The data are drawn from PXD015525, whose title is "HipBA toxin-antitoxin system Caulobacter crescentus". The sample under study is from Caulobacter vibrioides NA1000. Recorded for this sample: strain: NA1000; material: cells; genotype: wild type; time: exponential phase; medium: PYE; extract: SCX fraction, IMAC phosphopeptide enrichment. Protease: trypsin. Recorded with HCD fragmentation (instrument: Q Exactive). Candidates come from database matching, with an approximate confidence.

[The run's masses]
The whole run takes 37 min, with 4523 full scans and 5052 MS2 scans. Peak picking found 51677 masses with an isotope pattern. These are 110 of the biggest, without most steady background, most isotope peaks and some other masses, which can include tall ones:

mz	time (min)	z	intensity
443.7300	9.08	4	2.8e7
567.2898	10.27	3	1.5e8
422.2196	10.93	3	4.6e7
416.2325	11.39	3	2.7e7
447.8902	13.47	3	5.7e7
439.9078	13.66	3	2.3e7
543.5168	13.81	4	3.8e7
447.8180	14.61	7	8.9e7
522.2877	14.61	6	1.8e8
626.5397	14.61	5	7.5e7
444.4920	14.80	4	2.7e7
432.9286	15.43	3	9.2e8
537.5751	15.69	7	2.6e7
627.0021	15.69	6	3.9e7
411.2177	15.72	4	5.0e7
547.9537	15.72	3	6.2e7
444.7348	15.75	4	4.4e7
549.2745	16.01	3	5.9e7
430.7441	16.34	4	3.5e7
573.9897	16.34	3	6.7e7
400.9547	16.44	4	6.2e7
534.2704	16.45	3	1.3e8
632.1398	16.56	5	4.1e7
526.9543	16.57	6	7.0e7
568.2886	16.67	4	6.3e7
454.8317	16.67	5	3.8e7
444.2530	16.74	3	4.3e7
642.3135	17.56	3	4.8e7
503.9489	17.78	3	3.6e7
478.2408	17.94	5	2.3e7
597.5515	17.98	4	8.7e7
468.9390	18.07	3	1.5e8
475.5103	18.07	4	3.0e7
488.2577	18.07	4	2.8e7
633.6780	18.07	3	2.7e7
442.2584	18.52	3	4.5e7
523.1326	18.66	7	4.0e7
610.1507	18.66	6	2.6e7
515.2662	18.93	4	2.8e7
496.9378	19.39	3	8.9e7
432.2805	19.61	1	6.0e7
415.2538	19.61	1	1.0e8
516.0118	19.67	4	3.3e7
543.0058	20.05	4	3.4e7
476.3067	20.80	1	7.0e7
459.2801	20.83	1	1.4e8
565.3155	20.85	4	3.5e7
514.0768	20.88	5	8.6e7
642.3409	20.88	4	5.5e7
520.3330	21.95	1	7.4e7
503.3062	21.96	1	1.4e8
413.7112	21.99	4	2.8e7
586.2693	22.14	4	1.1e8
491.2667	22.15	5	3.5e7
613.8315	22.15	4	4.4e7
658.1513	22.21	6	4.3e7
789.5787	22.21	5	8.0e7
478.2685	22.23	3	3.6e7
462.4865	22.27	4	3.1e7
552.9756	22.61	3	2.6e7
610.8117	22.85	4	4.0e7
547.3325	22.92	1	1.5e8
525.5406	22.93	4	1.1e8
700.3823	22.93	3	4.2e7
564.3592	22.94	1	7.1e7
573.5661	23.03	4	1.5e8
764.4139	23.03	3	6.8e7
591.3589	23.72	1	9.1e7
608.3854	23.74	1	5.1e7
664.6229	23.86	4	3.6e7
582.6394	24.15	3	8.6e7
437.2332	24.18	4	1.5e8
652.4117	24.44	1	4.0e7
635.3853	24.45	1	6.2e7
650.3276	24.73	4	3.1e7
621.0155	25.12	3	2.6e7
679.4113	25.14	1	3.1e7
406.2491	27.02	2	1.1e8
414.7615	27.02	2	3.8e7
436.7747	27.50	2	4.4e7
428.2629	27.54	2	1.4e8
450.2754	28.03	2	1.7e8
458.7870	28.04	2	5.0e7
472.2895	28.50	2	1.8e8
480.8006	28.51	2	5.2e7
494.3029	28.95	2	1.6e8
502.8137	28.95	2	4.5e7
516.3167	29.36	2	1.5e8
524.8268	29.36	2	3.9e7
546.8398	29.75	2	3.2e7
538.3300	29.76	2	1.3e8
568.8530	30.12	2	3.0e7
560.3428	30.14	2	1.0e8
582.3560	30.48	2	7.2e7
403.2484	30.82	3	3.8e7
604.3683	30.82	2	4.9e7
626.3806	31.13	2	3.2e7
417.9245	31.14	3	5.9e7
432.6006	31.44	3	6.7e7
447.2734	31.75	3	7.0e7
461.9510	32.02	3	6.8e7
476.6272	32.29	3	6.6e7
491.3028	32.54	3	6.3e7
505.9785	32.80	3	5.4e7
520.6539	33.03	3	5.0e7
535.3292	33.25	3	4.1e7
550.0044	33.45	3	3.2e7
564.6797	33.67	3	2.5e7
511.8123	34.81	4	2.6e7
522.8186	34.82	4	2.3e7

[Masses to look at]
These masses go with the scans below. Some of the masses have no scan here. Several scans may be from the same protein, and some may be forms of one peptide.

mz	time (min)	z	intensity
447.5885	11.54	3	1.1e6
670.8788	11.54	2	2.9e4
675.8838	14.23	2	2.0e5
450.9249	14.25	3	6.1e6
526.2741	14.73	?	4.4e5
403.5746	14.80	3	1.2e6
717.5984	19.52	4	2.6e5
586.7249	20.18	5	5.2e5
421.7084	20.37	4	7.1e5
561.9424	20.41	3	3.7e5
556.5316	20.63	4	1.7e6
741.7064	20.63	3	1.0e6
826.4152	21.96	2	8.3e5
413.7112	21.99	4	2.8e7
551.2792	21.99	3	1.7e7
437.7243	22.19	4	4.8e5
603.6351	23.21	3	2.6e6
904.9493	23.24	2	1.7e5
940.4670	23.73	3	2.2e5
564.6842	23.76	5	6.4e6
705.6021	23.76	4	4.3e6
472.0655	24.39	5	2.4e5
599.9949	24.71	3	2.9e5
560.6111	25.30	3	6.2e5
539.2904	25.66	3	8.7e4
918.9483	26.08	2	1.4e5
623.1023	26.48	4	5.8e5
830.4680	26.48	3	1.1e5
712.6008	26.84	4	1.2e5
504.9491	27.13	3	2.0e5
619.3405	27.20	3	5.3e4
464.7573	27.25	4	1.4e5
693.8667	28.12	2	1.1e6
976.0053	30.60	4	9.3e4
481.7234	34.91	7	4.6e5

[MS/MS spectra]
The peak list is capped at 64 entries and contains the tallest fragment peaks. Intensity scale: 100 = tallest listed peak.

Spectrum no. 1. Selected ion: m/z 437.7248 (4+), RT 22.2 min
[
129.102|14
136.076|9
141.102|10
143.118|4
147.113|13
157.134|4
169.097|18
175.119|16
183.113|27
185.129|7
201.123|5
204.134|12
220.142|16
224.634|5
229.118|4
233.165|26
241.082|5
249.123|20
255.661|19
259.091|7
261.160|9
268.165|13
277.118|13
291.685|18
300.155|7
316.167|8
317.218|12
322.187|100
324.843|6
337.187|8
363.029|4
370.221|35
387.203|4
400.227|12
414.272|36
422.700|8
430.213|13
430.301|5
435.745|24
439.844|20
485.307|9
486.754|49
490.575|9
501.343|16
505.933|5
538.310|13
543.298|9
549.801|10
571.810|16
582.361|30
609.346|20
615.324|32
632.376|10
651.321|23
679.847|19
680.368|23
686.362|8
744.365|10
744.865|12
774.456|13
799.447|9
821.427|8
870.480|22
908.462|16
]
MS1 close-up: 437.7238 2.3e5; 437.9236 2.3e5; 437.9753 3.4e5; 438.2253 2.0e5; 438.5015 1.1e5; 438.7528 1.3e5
Peak assignments:
175.119  y_1 +R
322.187  y_2 +F
430.213  y_6²⁺
486.754  y_7²⁺ +I
324.843  y_7³⁺
543.298  y_8²⁺ +I
571.810  y_9²⁺ +G
615.324  y_10²⁺ +S
679.847  y_11²⁺ +E
744.365  y_12²⁺ +E
261.160  b_2 +LF
233.165  a_2
744.865  y_12²⁺ 13C
Top hit: LFEESGIIERHDFR
P(correct): 0.99
Source protein: Ferric uptake regulation protein (fur, A0A0H3C2M1)

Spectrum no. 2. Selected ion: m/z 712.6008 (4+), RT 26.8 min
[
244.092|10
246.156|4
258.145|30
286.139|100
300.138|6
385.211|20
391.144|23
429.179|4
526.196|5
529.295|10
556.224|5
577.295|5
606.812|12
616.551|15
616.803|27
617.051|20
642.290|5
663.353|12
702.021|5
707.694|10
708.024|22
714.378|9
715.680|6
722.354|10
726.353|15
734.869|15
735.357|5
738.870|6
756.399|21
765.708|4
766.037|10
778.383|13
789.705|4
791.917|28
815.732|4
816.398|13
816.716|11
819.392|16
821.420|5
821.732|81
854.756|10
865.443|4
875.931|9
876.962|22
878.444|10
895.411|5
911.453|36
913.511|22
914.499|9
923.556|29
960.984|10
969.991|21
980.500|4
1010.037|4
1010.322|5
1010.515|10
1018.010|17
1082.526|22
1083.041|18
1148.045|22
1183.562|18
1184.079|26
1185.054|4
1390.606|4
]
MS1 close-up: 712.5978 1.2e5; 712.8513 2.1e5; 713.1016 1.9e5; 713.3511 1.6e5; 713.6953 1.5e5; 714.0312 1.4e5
Peak assignments:
577.295  y_5
726.353  y_12²⁺
819.392  y_13²⁺ +W
875.931  y_14²⁺ +L
911.453  y_15²⁺ +A
960.984  y_16²⁺ +V
1018.010  y_17²⁺ +N
1082.526  y_18²⁺ +E
1148.045  y_19²⁺ +M
765.708  y_19³⁺
1183.562  y_20²⁺ +A
821.732  y_21³⁺ +P
854.756  y_22³⁺ +V
286.139  b_3 +(fo)-SAV
385.211  b_4 +V
815.732  b_22³⁺
258.145  a_3
244.092  int EN
300.138  int PAM
429.179  int PAME
642.290  int PAMENV
766.037  y_19³⁺ 13C
Top hit: (fo)-SAVVPAMENVALWHERDISHSSVER
P(correct): 0.75
Source protein: Adenylosuccinate lyase (CCNA_02572, A0A0H3CCG5), if the peptide is right

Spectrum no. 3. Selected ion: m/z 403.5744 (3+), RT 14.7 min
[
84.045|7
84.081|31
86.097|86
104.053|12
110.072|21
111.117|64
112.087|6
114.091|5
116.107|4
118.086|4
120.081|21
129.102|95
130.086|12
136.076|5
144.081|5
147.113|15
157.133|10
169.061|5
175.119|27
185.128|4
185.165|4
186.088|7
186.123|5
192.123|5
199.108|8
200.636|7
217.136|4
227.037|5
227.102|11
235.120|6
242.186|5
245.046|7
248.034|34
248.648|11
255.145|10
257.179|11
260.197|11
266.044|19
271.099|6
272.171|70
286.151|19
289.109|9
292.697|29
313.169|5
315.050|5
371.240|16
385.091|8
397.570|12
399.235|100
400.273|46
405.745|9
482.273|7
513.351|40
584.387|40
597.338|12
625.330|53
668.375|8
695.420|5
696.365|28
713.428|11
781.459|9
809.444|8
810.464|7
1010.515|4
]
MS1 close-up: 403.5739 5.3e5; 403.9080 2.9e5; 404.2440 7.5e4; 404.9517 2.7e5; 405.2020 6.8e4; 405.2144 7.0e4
Peak assignments:
175.119  y_1 +R
272.171  y_2 +P
200.636  y_3²⁺ +K
513.351  y_4 +L
257.179  y_4²⁺
584.387  y_5 +A
292.697  y_5²⁺
713.428  y_6 +E
405.745  y_7²⁺ +P
286.151  b_2 +RE
399.235  b_3 +L
248.648  b_4²⁺ +P
625.330  b_5 +E
313.169  b_5²⁺
696.365  b_6 +A
809.444  b_7 +L
255.145  y_2-NH3
192.123  y_3-NH3²⁺
695.420  y_6-H2O
371.240  a_3
597.338  a_5
668.375  a_6
781.459  a_7
397.570  prec-H2O³⁺
157.133  int AL-CO
185.128  int AL
199.108  int PE-CO
227.102  int PE
242.186  int LK
84.045  imm. E-H2O
84.081  imm. K-NH3
86.097  imm. L/I
112.087  imm. R-NH3
Top hit: RELPEALKPR
P(correct): 0.99
Source protein: Small heat shock protein (CCNA_02341, A0A0H3CAF1)

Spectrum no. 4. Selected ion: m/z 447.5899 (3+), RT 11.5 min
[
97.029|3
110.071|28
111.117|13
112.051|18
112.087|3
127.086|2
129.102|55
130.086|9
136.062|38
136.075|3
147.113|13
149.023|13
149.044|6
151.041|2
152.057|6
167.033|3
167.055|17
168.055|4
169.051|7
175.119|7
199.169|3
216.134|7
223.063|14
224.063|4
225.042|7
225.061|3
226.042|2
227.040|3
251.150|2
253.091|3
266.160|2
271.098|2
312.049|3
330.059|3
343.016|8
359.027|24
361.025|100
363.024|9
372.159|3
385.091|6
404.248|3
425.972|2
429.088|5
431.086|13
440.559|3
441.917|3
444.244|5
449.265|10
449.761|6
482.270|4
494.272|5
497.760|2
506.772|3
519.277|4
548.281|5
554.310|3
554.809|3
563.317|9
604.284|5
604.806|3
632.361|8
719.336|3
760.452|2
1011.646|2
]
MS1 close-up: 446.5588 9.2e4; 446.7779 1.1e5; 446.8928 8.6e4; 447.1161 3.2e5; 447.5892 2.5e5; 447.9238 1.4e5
Peak assignments:
147.113  y_1 +K
404.248  y_4 +GTV
519.277  y_5 +D
632.361  y_6 +L
760.452  y_7 +K
449.265  y_8²⁺ +H
506.772  y_9²⁺ +D
563.317  y_10²⁺ +L
216.134  b_2 +SK
444.244  b_4 +LD
129.102  y_1-H2O
130.086  y_1-NH3
554.310  y_10-H2O²⁺
554.809  y_10-NH3²⁺
441.917  prec-NH3³⁺
110.071  imm. H
Top hit: SKLDHKLDGTVK
P(correct): 0.99
Source protein: Long-chain fatty acid transport protein (CCNA_02179, A0A0H3CA13)

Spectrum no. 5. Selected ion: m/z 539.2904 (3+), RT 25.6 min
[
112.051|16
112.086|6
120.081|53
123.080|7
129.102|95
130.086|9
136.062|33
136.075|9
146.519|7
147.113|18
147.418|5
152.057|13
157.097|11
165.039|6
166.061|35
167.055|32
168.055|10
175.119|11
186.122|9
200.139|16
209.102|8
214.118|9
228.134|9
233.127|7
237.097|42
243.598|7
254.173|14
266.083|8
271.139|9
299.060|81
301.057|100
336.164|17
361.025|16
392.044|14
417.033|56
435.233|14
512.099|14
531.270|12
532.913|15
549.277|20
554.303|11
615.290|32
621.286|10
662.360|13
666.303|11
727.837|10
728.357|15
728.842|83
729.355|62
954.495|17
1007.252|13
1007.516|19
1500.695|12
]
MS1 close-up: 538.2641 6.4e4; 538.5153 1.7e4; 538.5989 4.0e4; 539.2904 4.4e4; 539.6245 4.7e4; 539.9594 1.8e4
Peak assignments:
147.113  y_1 +K
554.303  y_6
954.495  y_10
166.061  b_1 +(fo)-H
237.097  b_2 +A
336.164  b_3 +V
435.233  b_4 +V
549.277  b_5 +N
662.360  b_6 +I
129.102  y_1-H2O
130.086  y_1-NH3
186.122  y_2-H2O
531.270  b_5-H2O
209.102  a_2
Top hit: (fo)-HAVVNISEAIHAAAGK
P(correct): 0.90
Source protein: Beta-ketoacyl-[acyl-carrier-protein] synthase III (fabH, Q9A8I4)

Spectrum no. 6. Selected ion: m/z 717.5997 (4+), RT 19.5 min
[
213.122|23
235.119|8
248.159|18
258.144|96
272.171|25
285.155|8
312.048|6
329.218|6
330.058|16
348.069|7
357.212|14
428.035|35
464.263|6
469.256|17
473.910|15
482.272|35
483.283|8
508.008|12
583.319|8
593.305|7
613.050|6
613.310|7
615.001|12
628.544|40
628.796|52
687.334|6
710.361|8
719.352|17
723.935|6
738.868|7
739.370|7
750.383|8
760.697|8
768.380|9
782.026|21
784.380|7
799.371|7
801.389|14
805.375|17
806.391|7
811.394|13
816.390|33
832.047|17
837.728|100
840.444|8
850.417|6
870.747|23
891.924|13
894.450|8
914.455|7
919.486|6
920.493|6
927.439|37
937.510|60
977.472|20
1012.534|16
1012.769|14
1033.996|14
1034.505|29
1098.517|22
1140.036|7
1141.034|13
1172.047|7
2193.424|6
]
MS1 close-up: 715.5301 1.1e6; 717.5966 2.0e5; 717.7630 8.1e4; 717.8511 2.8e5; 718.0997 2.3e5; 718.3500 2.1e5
Peak assignments:
914.455  y_8
593.305  y_10²⁺ +RD
891.924  y_14²⁺
927.439  y_15²⁺ +A
1098.517  y_18²⁺ +ENV
1172.047  y_19²⁺ +M(ox)
805.375  y_20³⁺ +A
837.728  y_21³⁺ +P
870.747  y_22³⁺ +V
258.144  b_3 +SAV
357.212  b_4 +V
801.389  b_8
977.472  b_17²⁺
1033.996  b_18²⁺ +I
1140.036  y_19-CH4SO²⁺
768.380  b_14-H2O²⁺
329.218  a_4
285.155  int NVA
1034.505  b_18²⁺ 13C
Top hit: SAVVPAM(ox)ENVALW(diox)HERDISHSSVER
P(correct): 0.35
Source protein: Adenylosuccinate lyase (CCNA_02572, A0A0H3CCG5), if the peptide is right

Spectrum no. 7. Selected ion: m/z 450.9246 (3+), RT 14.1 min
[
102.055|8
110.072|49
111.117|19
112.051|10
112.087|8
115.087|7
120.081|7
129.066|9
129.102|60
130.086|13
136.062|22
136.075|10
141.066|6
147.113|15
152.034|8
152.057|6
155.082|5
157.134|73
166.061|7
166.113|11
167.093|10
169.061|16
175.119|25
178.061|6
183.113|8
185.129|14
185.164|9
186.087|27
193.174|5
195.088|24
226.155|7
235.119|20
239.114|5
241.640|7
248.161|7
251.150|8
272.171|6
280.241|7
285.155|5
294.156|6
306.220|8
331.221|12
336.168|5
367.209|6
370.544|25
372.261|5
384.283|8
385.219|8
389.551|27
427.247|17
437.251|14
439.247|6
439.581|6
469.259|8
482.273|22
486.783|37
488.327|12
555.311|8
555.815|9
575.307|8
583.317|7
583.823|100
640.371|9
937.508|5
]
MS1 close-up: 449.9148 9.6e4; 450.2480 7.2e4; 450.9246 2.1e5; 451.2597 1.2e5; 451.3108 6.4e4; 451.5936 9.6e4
Peak assignments:
175.119  y_1 +R
331.221  y_2 +R
166.113  y_2²⁺
437.251  y_7²⁺
486.783  y_8²⁺ +V
555.311  y_9²⁺ +H
370.544  y_9³⁺
583.823  y_10²⁺ +G
389.551  y_10³⁺
640.371  y_11²⁺ +L
427.247  y_11³⁺
185.129  b_2 +AL
575.307  y_10-NH3²⁺
157.134  a_2
294.156  int GHV
367.209  int VER-H2O
385.219  int VER
102.055  imm. E
110.072  imm. H
112.087  imm. R-NH3
555.815  y_9²⁺ 13C
Top hit: ALGHVQSVVERR
P(correct): 0.99
Source protein: Beta sliding clamp (dnaN, B8GXP6)

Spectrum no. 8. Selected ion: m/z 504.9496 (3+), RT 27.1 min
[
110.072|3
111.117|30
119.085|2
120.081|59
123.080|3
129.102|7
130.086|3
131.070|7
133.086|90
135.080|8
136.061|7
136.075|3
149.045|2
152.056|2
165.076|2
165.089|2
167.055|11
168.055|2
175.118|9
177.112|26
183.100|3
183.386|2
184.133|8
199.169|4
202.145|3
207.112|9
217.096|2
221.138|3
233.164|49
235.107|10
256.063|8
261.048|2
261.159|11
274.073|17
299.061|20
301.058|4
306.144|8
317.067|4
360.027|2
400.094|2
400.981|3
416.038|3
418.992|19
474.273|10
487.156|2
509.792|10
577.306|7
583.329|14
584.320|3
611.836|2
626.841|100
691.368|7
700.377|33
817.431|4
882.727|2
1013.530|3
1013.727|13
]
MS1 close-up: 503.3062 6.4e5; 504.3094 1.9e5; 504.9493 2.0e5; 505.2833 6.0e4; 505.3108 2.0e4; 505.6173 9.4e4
Peak assignments:
175.118  y_1 +R
577.306  y_5
474.273  y_8²⁺ +ITR
509.792  y_9²⁺ +A
583.329  y_10²⁺ +F
626.841  y_11²⁺ +S
700.377  y_12²⁺ +F
261.159  b_2 +LF
817.431  y_7-NH3
691.368  y_12-H2O²⁺
233.164  a_2
207.112  int FS-CO
217.096  int FS-H2O
235.107  int FS
306.144  int SFA
120.081  imm. F
Top hit: LFSFAITRPASFR
P(correct): 0.99
Source protein: ferredoxin--NADP(+) reductase (CCNA_03314, A0A0H3CCT2)

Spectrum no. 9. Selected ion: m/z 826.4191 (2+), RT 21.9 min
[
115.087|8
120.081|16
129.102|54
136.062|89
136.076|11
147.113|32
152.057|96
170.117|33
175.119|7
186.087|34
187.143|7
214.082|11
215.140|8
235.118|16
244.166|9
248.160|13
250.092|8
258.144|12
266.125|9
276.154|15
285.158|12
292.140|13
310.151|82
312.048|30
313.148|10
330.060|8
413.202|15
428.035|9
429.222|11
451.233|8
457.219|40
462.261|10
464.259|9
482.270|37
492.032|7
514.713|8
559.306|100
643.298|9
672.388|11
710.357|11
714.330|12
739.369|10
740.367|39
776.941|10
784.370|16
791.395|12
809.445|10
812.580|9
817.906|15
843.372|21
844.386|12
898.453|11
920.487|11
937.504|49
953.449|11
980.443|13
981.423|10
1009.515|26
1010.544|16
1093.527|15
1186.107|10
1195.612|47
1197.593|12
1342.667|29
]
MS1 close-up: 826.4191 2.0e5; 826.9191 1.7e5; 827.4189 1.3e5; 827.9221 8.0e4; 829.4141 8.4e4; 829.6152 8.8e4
Peak assignments:
147.113  y_1 +K
276.154  y_2 +E
462.261  y_4 +SV
559.306  y_5 +P
672.388  y_6 +L
809.445  y_7 +H
1009.515  y_9 +AE
1195.612  y_10 +W
1342.667  y_11 +F
740.367  y_12²⁺ +H
310.151  b_3 +ATH
457.219  b_4 +F
643.298  b_5 +W
714.330  b_6 +A
843.372  b_7 +E
980.443  b_8 +H
1093.527  b_9 +L
129.102  y_1-H2O
258.144  y_2-H2O
920.487  y_8-H2O
292.140  b_3-H2O
429.222  a_4
817.906  prec-NH3²⁺
413.202  int PSVE
120.081  imm. F
Top hit: ATHFWAEHLPSVEK
P(correct): 0.99
Source protein: Alpha/beta hydrolase family protein (CCNA_01943, A0A0H3C8L2)

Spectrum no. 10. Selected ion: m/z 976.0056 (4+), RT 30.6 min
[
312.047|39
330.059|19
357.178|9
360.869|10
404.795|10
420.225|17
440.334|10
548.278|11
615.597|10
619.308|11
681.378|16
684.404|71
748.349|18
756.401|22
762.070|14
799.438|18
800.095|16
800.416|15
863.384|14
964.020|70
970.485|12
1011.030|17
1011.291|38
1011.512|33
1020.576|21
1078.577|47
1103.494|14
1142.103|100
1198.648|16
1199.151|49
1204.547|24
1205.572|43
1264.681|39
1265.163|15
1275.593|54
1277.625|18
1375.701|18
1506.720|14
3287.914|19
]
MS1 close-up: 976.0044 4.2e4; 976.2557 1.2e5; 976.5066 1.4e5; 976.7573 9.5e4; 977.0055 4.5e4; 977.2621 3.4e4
Peak assignments:
420.225  y_3 +SWK
548.278  y_4 +Q
619.308  y_5 +A
748.349  y_6 +E
863.384  y_7 +D
1204.547  y_10 +NLN
1275.593  y_11 +A
684.404  b_6
964.020  b_17²⁺
1020.576  b_18²⁺ +L
1142.103  b_20²⁺ +DQ
1198.648  b_21²⁺ +I
799.438  b_21³⁺
357.178  int IEN
Top hit: RVESLVPIENPTVHQQVLDQIMVANLNDEAQSWK
P(correct): 0.90
Source protein: Polyphosphate kinase (ppk1, A0A0H3C7E3)

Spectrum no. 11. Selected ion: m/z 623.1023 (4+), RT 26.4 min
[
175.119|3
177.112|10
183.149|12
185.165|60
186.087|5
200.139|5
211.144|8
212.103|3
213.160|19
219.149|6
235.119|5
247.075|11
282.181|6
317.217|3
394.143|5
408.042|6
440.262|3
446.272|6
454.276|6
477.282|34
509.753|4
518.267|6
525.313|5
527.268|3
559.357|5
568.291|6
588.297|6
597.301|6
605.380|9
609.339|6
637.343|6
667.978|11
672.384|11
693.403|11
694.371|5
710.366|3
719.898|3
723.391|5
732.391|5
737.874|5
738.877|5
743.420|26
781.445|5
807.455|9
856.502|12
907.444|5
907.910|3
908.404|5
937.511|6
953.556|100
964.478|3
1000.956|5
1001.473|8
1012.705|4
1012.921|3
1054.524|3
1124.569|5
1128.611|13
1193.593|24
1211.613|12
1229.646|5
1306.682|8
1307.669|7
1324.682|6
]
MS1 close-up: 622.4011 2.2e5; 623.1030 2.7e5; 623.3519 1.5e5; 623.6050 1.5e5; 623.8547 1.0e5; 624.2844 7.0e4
Peak assignments:
317.217  y_3 +GIK
454.276  y_4 +H
525.313  y_5 +A
672.384  y_6 +F
743.420  y_7 +A
856.502  y_8 +L
953.556  y_9 +P
477.282  y_9²⁺
213.160  b_2 +VI
282.181  b_3-H2O
185.165  a_2
183.149  int IP-CO
186.087  int AN
211.144  int IP
637.343  int PLAFAH
Top hit: VISTVAIHANTSAASIPLAFAHGIK
P(correct): 0.90
Source protein: Beta-ketoacyl-[acyl-carrier-protein] synthase III (fabH, Q9A8I4)

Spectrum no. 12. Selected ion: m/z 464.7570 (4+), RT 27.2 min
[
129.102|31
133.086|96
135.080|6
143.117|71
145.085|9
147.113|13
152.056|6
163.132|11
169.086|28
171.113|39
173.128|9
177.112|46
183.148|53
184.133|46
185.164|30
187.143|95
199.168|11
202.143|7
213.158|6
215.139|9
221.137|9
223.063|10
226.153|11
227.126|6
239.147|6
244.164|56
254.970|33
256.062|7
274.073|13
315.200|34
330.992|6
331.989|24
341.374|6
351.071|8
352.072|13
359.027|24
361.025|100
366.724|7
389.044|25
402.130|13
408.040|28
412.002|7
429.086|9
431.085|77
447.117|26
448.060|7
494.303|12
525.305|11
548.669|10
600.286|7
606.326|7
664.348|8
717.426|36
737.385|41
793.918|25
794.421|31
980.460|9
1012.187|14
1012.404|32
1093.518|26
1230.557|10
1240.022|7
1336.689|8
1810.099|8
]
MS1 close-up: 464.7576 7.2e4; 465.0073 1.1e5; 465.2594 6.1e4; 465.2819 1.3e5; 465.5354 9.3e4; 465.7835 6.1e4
Peak assignments:
147.113  y_1 +K
244.164  y_2 +P
494.303  y_4 +LH
606.326  y_10²⁺
737.385  y_12²⁺ +FD
793.918  y_13²⁺ +L
171.113  b_2 +VA
129.102  y_1-H2O
226.153  y_2-H2O
239.147  y_4-NH3²⁺
143.117  a_2
794.421  y_13²⁺ 13C
Top hit: VAVLFDRFEGLDLHPK
P(correct): 0.90
Source protein: Endonuclease III (nth, A0A0H3CCN1)

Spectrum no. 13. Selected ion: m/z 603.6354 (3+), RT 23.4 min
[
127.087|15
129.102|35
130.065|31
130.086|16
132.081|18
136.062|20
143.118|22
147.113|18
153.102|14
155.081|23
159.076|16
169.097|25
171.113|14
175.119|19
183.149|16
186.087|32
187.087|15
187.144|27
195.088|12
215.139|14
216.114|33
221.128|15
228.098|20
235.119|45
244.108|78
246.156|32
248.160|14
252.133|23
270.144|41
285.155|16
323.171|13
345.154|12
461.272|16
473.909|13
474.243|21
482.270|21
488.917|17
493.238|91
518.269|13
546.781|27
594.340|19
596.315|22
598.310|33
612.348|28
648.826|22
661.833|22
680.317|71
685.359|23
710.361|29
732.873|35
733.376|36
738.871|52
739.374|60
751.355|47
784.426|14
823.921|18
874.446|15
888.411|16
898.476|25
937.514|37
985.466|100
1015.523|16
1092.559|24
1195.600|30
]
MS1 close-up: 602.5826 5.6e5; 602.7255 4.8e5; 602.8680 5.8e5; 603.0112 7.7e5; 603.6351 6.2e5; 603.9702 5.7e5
Peak assignments:
175.119  y_1 +R
680.317  y_5
751.355  y_6 +A
888.411  y_7 +H
985.466  y_8 +P
493.238  y_8²⁺
1195.600  y_10 +PI
598.310  y_10²⁺
648.826  y_11²⁺ +T
732.873  y_13²⁺ +PA
488.917  y_13³⁺
244.108  b_2 +GW
345.154  b_3 +T
661.833  b_13-H2O²⁺
216.114  a_2
252.133  int TPA-H2O
270.144  int TPA
733.376  y_13²⁺ 13C
Top hit: GWTPATPIPHAPNYMR
P(correct): 0.99
Source protein: Chemotaxis protein cheW (CCNA_00803, A0A0H3C4M8)

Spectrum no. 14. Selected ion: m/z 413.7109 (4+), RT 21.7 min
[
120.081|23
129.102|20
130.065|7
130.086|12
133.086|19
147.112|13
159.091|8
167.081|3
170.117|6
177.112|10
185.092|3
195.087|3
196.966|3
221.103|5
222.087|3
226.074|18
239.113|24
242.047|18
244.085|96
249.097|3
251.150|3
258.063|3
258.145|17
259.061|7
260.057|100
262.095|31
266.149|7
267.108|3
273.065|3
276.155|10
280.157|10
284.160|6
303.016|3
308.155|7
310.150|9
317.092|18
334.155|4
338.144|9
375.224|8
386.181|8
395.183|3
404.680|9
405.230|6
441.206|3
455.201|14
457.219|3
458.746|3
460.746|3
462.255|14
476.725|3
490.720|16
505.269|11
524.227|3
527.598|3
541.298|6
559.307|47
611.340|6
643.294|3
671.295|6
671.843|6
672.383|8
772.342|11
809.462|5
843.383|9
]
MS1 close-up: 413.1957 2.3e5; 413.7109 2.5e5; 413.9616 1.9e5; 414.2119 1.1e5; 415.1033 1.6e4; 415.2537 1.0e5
Same neutral mass as scan 9, in a different charge state and at about the same time. The peaks in common include that scan's b_4, b_5, b_7, y_1, y_2, y_4, y_5 and y_6.
Peak assignments:
147.112  y_1 +K
276.155  y_2 +E
375.224  y_3 +V
462.255  y_4 +S
559.307  y_5 +P
280.157  y_5²⁺
672.383  y_6 +L
405.230  y_7²⁺ +H
505.269  y_9²⁺ +AE
671.843  y_11²⁺ +FW
527.598  y_13³⁺ +TH
310.150  b_3 +ATH
457.219  b_4 +F
643.294  b_5 +W
843.383  b_7 +AE
490.720  b_8²⁺ +H
129.102  y_1-H2O
130.086  y_1-NH3
258.145  y_2-H2O
541.298  y_5-H2O
460.746  y_8-H2O²⁺
266.149  int PSV-H2O
284.160  int PSV
338.144  int AEH
386.181  int THF
524.227  int WAEH
120.081  imm. F
159.091  imm. W
Top hit: ATHFWAEHLPSVEK
P(correct): 0.99
Source protein: Alpha/beta hydrolase family protein (CCNA_01943, A0A0H3C8L2)

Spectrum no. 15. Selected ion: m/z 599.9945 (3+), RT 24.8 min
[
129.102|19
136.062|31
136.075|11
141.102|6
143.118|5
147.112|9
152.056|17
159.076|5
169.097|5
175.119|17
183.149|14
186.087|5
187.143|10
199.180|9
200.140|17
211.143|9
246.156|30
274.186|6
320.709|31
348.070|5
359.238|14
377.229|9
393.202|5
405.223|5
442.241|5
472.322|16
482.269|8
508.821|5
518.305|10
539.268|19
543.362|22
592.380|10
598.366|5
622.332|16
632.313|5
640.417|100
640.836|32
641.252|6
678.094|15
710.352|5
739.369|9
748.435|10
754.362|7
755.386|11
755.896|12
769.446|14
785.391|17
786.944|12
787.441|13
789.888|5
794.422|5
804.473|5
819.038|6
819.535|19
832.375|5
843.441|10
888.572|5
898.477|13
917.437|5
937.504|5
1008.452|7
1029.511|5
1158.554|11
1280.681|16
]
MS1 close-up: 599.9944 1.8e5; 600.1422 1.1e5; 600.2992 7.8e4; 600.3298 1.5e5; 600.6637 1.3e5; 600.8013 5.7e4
Peak assignments:
175.119  y_1 +R
246.156  y_2 +A
359.238  y_3 +L
472.322  y_4 +I
543.362  y_5 +A
640.417  y_6 +P
320.709  y_6²⁺
769.446  y_7 +E
1280.681  y_12
640.836  y_12²⁺
794.422  y_15²⁺ +LGH
211.143  b_2 +LP
518.305  b_5 +LGH
898.477  b_9
1029.511  b_10 +M
1158.554  b_11 +E
442.241  y_8-NH3²⁺
632.313  y_12-NH3²⁺
405.223  b_8-H2O²⁺
183.149  a_2
141.102  int PA-CO
169.097  int PA
Top hit: LPLGHPPDAMEPAILAR
P(correct): 0.99
Source protein: FAD-dependent dehydrogenase (CCNA_01490, A0A0H3C7H0)

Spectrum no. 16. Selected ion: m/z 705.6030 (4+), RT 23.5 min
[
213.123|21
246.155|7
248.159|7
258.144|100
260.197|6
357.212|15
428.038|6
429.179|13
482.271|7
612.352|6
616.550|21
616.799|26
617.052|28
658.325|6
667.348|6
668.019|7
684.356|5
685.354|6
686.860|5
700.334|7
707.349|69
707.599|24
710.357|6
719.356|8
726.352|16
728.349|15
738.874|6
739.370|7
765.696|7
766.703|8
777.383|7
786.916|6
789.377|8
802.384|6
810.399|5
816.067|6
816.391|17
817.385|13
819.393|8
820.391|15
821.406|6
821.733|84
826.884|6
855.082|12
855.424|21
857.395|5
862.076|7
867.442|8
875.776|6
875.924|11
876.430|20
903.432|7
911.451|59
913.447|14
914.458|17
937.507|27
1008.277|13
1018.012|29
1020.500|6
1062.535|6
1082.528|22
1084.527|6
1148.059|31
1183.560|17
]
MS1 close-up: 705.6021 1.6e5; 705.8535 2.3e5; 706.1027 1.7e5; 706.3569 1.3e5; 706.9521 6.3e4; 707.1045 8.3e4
Peak assignments:
914.458  y_8
726.352  y_12²⁺
819.393  y_13²⁺ +W
875.924  y_14²⁺ +L
911.451  y_15²⁺ +A
1018.012  y_17²⁺ +NV
1082.528  y_18²⁺ +E
1148.059  y_19²⁺ +M
765.696  y_19³⁺
1183.560  y_20²⁺ +A
789.377  y_20³⁺
821.733  y_21³⁺ +P
258.144  b_3 +SAV
357.212  b_4 +V
777.383  b_21³⁺
810.399  y_13-H2O²⁺
429.179  int PAME
876.430  y_14²⁺ 13C
Top hit: SAVVPAMENVALWHERDISHSSVER
P(correct): 0.99
Source protein: Adenylosuccinate lyase (CCNA_02572, A0A0H3CCG5)

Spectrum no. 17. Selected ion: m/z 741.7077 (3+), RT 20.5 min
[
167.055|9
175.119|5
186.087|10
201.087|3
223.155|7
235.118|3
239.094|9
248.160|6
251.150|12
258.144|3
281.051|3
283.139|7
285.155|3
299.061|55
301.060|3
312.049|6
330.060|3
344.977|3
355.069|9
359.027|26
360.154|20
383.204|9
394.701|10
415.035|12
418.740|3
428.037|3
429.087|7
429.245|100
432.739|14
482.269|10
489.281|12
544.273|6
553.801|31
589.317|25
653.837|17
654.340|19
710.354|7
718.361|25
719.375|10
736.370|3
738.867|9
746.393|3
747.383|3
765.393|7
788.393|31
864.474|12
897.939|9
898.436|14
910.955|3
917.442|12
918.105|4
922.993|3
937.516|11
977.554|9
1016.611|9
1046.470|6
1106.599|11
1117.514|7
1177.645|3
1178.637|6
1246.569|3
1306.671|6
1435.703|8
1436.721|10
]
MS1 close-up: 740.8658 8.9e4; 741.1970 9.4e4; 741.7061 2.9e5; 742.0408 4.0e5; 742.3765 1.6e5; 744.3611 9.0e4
Peak assignments:
429.245  y_4
544.273  y_5 +D
788.393  y_7 +PF
394.701  y_7²⁺
917.442  y_8 +E
1046.470  y_9 +E
1117.514  y_10 +A
1246.569  y_11 +E
251.150  b_2 +HL
765.393  b_6
383.204  b_6²⁺
864.474  b_7 +V
432.739  b_7²⁺
977.554  b_8 +L
489.281  b_8²⁺
1106.599  b_9 +E
553.801  b_9²⁺
1177.645  b_10 +A
589.317  b_10²⁺
1306.671  b_11 +E
653.837  b_11²⁺
1435.703  b_12 +E
718.361  b_12²⁺
897.939  b_15²⁺ +PFD
258.144  y_2-NH3
747.383  b_6-H2O
223.155  a_2
186.087  int GQ
201.087  int EA
283.139  int PGQ
360.154  int PFD
654.340  b_11²⁺ 13C
898.436  b_15²⁺ 13C
Top hit: HLQRTEVLEAEEPFDPGQK
P(correct): 0.99
Source protein: Adenylosuccinate lyase (CCNA_02572, A0A0H3CCG5)

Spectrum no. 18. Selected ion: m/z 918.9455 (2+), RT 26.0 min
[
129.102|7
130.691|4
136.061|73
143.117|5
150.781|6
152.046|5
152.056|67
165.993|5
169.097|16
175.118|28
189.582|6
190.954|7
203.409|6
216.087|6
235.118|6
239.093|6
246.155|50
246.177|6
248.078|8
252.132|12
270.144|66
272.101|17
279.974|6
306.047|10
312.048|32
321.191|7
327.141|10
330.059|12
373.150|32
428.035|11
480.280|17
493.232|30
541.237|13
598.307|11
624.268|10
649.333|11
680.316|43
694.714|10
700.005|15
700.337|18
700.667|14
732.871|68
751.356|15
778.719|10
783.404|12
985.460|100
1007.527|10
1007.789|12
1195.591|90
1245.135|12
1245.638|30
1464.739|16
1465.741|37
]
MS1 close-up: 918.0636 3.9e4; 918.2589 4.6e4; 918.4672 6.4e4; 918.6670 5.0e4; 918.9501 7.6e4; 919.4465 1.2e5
Compared with scan 13, this peptide measures about 27.99 Da heavier. The peaks in common include that scan's y_1, y_5, y_6, y_8, y_8²⁺, y_10, y_10²⁺ and y_13²⁺. Moved by the same mass: that scan's b_2 to 272.101, b_3 to 373.150.
Peak assignments:
175.118  y_1 +R
680.316  y_5
751.356  y_6 +A
985.460  y_8 +PH
493.232  y_8²⁺
1195.591  y_10 +PI
598.307  y_10²⁺
1464.739  y_13 +PAT
732.871  y_13²⁺
783.404  y_14²⁺ +T
272.101  b_2 +(fo)-GW
373.150  b_3 +T
541.237  b_5 +PA
624.268  b_6-H2O
169.097  int PA
235.118  int PH
252.132  int TPA-H2O
270.144  int TPA
480.280  int PATPI
Top hit: (fo)-GWTPATPIPHAPNYMR
P(correct): 0.80
Source protein: Chemotaxis protein cheW (CCNA_00803, A0A0H3C4M8), if the peptide is right

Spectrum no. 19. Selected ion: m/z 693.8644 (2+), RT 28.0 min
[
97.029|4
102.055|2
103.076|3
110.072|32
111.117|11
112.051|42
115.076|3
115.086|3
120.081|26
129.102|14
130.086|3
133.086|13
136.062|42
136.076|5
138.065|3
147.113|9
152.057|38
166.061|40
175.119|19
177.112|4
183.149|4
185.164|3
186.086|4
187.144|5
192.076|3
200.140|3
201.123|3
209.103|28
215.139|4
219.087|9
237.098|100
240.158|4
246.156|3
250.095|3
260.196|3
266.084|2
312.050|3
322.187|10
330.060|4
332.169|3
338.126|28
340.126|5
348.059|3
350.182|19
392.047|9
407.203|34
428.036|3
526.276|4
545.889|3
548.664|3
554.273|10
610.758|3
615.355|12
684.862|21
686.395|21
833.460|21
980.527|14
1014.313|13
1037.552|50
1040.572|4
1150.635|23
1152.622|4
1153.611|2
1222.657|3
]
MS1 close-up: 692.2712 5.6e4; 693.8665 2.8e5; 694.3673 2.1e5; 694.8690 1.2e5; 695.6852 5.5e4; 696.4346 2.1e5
Peak assignments: nothing assigned
Top hit: unidentified

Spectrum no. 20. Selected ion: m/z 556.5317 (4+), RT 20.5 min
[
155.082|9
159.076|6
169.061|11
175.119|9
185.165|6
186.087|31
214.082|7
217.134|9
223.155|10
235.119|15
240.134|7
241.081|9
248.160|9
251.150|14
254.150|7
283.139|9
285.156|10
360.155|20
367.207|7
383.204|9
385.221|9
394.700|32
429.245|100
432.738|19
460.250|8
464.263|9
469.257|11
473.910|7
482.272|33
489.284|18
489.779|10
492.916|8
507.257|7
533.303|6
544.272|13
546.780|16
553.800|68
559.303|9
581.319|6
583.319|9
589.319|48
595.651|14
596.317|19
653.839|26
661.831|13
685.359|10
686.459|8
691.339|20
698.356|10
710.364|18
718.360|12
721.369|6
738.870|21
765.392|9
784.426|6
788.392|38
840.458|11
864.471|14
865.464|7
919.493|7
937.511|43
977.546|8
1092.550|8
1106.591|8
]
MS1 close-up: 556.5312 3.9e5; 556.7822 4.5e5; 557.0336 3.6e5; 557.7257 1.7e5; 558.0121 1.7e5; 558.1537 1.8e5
The same neutral mass as scan 17, in a different charge state and at about the same time. Recurring here: that scan's b_9²⁺, b_10²⁺, b_11²⁺, b_12²⁺, y_4, y_5, y_7 and y_7²⁺.
Peak assignments:
429.245  y_4
544.272  y_5 +D
691.339  y_6 +F
788.392  y_7 +P
394.700  y_7²⁺
251.150  b_2 +HL
765.392  b_6
383.204  b_6²⁺
864.471  b_7 +V
432.738  b_7²⁺
977.546  b_8 +L
489.284  b_8²⁺
1106.591  b_9 +E
553.800  b_9²⁺
589.319  b_10²⁺ +A
653.839  b_11²⁺ +E
718.360  b_12²⁺ +E
223.155  a_2
155.082  int PG
186.087  int GQ
283.139  int PGQ
360.155  int PFD
Top hit: HLQRTEVLEAEEPFDPGQK
P(correct): 0.99
Source protein: Adenylosuccinate lyase (CCNA_02572, A0A0H3CCG5)

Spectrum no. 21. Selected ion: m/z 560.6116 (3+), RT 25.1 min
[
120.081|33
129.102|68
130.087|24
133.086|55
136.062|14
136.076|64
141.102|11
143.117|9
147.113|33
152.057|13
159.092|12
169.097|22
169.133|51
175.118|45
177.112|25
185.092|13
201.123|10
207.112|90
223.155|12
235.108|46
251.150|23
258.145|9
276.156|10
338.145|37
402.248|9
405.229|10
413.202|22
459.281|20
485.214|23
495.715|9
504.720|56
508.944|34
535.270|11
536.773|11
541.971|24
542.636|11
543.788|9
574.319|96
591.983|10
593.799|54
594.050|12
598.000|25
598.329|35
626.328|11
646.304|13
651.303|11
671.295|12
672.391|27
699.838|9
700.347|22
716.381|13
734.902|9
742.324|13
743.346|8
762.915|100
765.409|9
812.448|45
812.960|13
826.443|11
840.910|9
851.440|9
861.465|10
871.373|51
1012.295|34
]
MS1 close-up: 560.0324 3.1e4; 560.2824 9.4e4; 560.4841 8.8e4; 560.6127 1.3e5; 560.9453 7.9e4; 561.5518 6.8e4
Against scan 9, this peptide measures about 27.99 Da heavier. The peaks in common include that scan's y_1, y_2 and y_6. Shifted by that mass: scan 9's b_3 to 338.145, b_4 to 485.214, b_5 to 671.295, b_6 to 742.324, b_7 to 871.373.
Peak assignments:
147.113  y_1 +K
276.156  y_2 +E
672.391  y_6
405.229  y_7²⁺ +H
338.145  b_3 +(fo)-ATH
485.214  b_4 +F
671.295  b_5 +W
742.324  b_6 +A
871.373  b_7 +E
504.720  b_8²⁺ +H
129.102  y_1-H2O
130.087  y_1-NH3
258.145  y_2-H2O
495.715  b_8-H2O²⁺
413.202  int PSVE
120.081  imm. F
159.092  imm. W
Top hit: (fo)-ATHFWAEHLPSVEK
P(correct): 0.65
Also possible: AT(fo)HFWAEHLPSVEK (0.10)
The fragments leave the site open.
Source protein: Alpha/beta hydrolase family protein (CCNA_01943, A0A0H3C8L2), if the peptide is right

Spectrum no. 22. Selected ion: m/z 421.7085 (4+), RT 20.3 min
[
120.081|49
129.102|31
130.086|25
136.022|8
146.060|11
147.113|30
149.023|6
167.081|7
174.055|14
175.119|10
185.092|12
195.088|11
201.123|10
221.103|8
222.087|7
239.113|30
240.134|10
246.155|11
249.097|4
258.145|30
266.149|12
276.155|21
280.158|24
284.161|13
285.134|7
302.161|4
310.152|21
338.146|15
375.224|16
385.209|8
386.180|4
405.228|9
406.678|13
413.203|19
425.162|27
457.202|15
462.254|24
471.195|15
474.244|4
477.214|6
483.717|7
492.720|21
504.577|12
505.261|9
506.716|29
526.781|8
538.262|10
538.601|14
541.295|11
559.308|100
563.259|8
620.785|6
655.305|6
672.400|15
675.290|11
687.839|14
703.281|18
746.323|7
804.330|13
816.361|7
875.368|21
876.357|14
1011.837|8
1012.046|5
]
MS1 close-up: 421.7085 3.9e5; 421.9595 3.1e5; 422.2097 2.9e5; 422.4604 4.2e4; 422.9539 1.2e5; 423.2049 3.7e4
Relative to scan 9, this peptide measures about 31.98 Da heavier. Shared peaks include scan 9's b_3, y_1, y_2, y_4, y_5 and y_6. Shifted by that mass: that scan's b_5 to 675.290, b_6 to 746.323, b_7 to 875.368.
Peak assignments:
147.113  y_1 +K
276.155  y_2 +E
375.224  y_3 +V
462.254  y_4 +S
559.308  y_5 +P
280.158  y_5²⁺
672.400  y_6 +L
405.228  y_7²⁺ +H
505.261  y_9²⁺ +AE
687.839  y_11²⁺ +FW(diox)
504.577  y_12³⁺ +H
538.262  y_13³⁺ +T
310.152  b_3 +ATH
675.290  b_5 +FW(diox)
338.146  b_5²⁺
746.323  b_6 +A
875.368  b_7 +E
506.716  b_8²⁺ +H
563.259  b_9²⁺ +L
655.305  b_11²⁺ +PS
129.102  y_1-H2O
130.086  y_1-NH3
258.145  y_2-H2O
541.295  y_5-H2O
167.081  int PS-H2O
185.092  int PS
221.103  int TH-H2O
239.113  int TH
266.149  int PSV-H2O
284.161  int PSV
285.134  int HF
386.180  int THF
413.203  int PSVE
120.081  imm. F
538.601  y_13³⁺ 13C
Top hit: ATHFW(diox)AEHLPSVEK
P(correct): 0.85
Source protein: Alpha/beta hydrolase family protein (CCNA_01943, A0A0H3C8L2)

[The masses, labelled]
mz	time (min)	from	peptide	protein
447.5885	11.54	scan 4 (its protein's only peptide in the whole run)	SKLDHKLDGTVK	Long-chain fatty acid transport protein (A0A0H3CA13) (rests on one peptide)
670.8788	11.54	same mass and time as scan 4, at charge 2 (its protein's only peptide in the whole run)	SKLDHKLDGTVK	Long-chain fatty acid transport protein (A0A0H3CA13) (rests on one peptide)
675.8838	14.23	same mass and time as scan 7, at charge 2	ALGHVQSVVERR	dnaN
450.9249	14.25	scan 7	ALGHVQSVVERR	dnaN
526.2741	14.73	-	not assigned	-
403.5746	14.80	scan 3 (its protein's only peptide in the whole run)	RELPEALKPR	Small heat shock protein (A0A0H3CAF1) (rests on one peptide)
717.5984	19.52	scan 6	SAVVPAM(ox)ENVALW(diox)HERDISHSSVER (only a guess)	Adenylosuccinate lyase (A0A0H3CCG5), if the peptide is right
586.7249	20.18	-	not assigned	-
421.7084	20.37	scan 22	ATHFW(diox)AEHLPSVEK	Alpha/beta hydrolase family protein (A0A0H3C8L2)
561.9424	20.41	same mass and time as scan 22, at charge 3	ATHFW(diox)AEHLPSVEK	Alpha/beta hydrolase family protein (A0A0H3C8L2)
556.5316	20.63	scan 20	HLQRTEVLEAEEPFDPGQK	Adenylosuccinate lyase (A0A0H3CCG5)
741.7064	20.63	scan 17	HLQRTEVLEAEEPFDPGQK	Adenylosuccinate lyase (A0A0H3CCG5)
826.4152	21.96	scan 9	ATHFWAEHLPSVEK	Alpha/beta hydrolase family protein (A0A0H3C8L2)
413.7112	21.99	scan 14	ATHFWAEHLPSVEK	Alpha/beta hydrolase family protein (A0A0H3C8L2)
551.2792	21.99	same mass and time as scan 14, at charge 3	ATHFWAEHLPSVEK	Alpha/beta hydrolase family protein (A0A0H3C8L2)
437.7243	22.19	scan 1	LFEESGIIERHDFR	fur
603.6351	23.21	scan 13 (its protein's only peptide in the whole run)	GWTPATPIPHAPNYMR	Chemotaxis protein cheW (A0A0H3C4M8) (rests on one peptide)
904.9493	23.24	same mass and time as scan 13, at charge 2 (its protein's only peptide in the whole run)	GWTPATPIPHAPNYMR	Chemotaxis protein cheW (A0A0H3C4M8) (rests on one peptide)
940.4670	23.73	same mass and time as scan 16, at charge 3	SAVVPAMENVALWHERDISHSSVER	Adenylosuccinate lyase (A0A0H3CCG5)
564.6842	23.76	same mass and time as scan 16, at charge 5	SAVVPAMENVALWHERDISHSSVER	Adenylosuccinate lyase (A0A0H3CCG5)
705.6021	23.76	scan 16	SAVVPAMENVALWHERDISHSSVER	Adenylosuccinate lyase (A0A0H3CCG5)
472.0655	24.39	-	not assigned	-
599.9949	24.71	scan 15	LPLGHPPDAMEPAILAR	FAD-dependent dehydrogenase (A0A0H3C7H0)
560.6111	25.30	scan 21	(fo)-ATHFWAEHLPSVEK (uncertain)	Alpha/beta hydrolase family protein (A0A0H3C8L2), if the peptide is right
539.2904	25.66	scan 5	(fo)-HAVVNISEAIHAAAGK	fabH
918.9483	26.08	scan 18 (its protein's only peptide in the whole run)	(fo)-GWTPATPIPHAPNYMR (uncertain)	Chemotaxis protein cheW (A0A0H3C4M8), if the peptide is right (rests on one peptide)
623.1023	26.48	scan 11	VISTVAIHANTSAASIPLAFAHGIK	fabH
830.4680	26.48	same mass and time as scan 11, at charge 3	VISTVAIHANTSAASIPLAFAHGIK	fabH
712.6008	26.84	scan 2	(fo)-SAVVPAMENVALWHERDISHSSVER (uncertain)	Adenylosuccinate lyase (A0A0H3CCG5), if the peptide is right
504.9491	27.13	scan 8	LFSFAITRPASFR	ferredoxin--NADP(+) reductase (A0A0H3CCT2)
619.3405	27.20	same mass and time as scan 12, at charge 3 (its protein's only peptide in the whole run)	VAVLFDRFEGLDLHPK	nth (rests on one peptide)
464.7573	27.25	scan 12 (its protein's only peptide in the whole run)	VAVLFDRFEGLDLHPK	nth (rests on one peptide)
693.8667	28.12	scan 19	not assigned	-
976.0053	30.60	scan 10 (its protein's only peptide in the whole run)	RVESLVPIENPTVHQQVLDQIMVANLNDEAQSWK	ppk1 (rests on one peptide)
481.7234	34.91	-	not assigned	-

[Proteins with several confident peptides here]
- Scans 5 and 11: 2 peptides of Beta-ketoacyl-[acyl-carrier-protein] synthase III (fabH, Q9A8I4). These scans cover residues 220-235 and 270-294 of its 322 residues.
- Scans 16, 17 and 20: 2 peptides of Adenylosuccinate lyase (CCNA_02572, A0A0H3CCG5). These scans cover residues 245-263 and 289-313 of its 436 residues. Scans 2 and 6 may belong here too.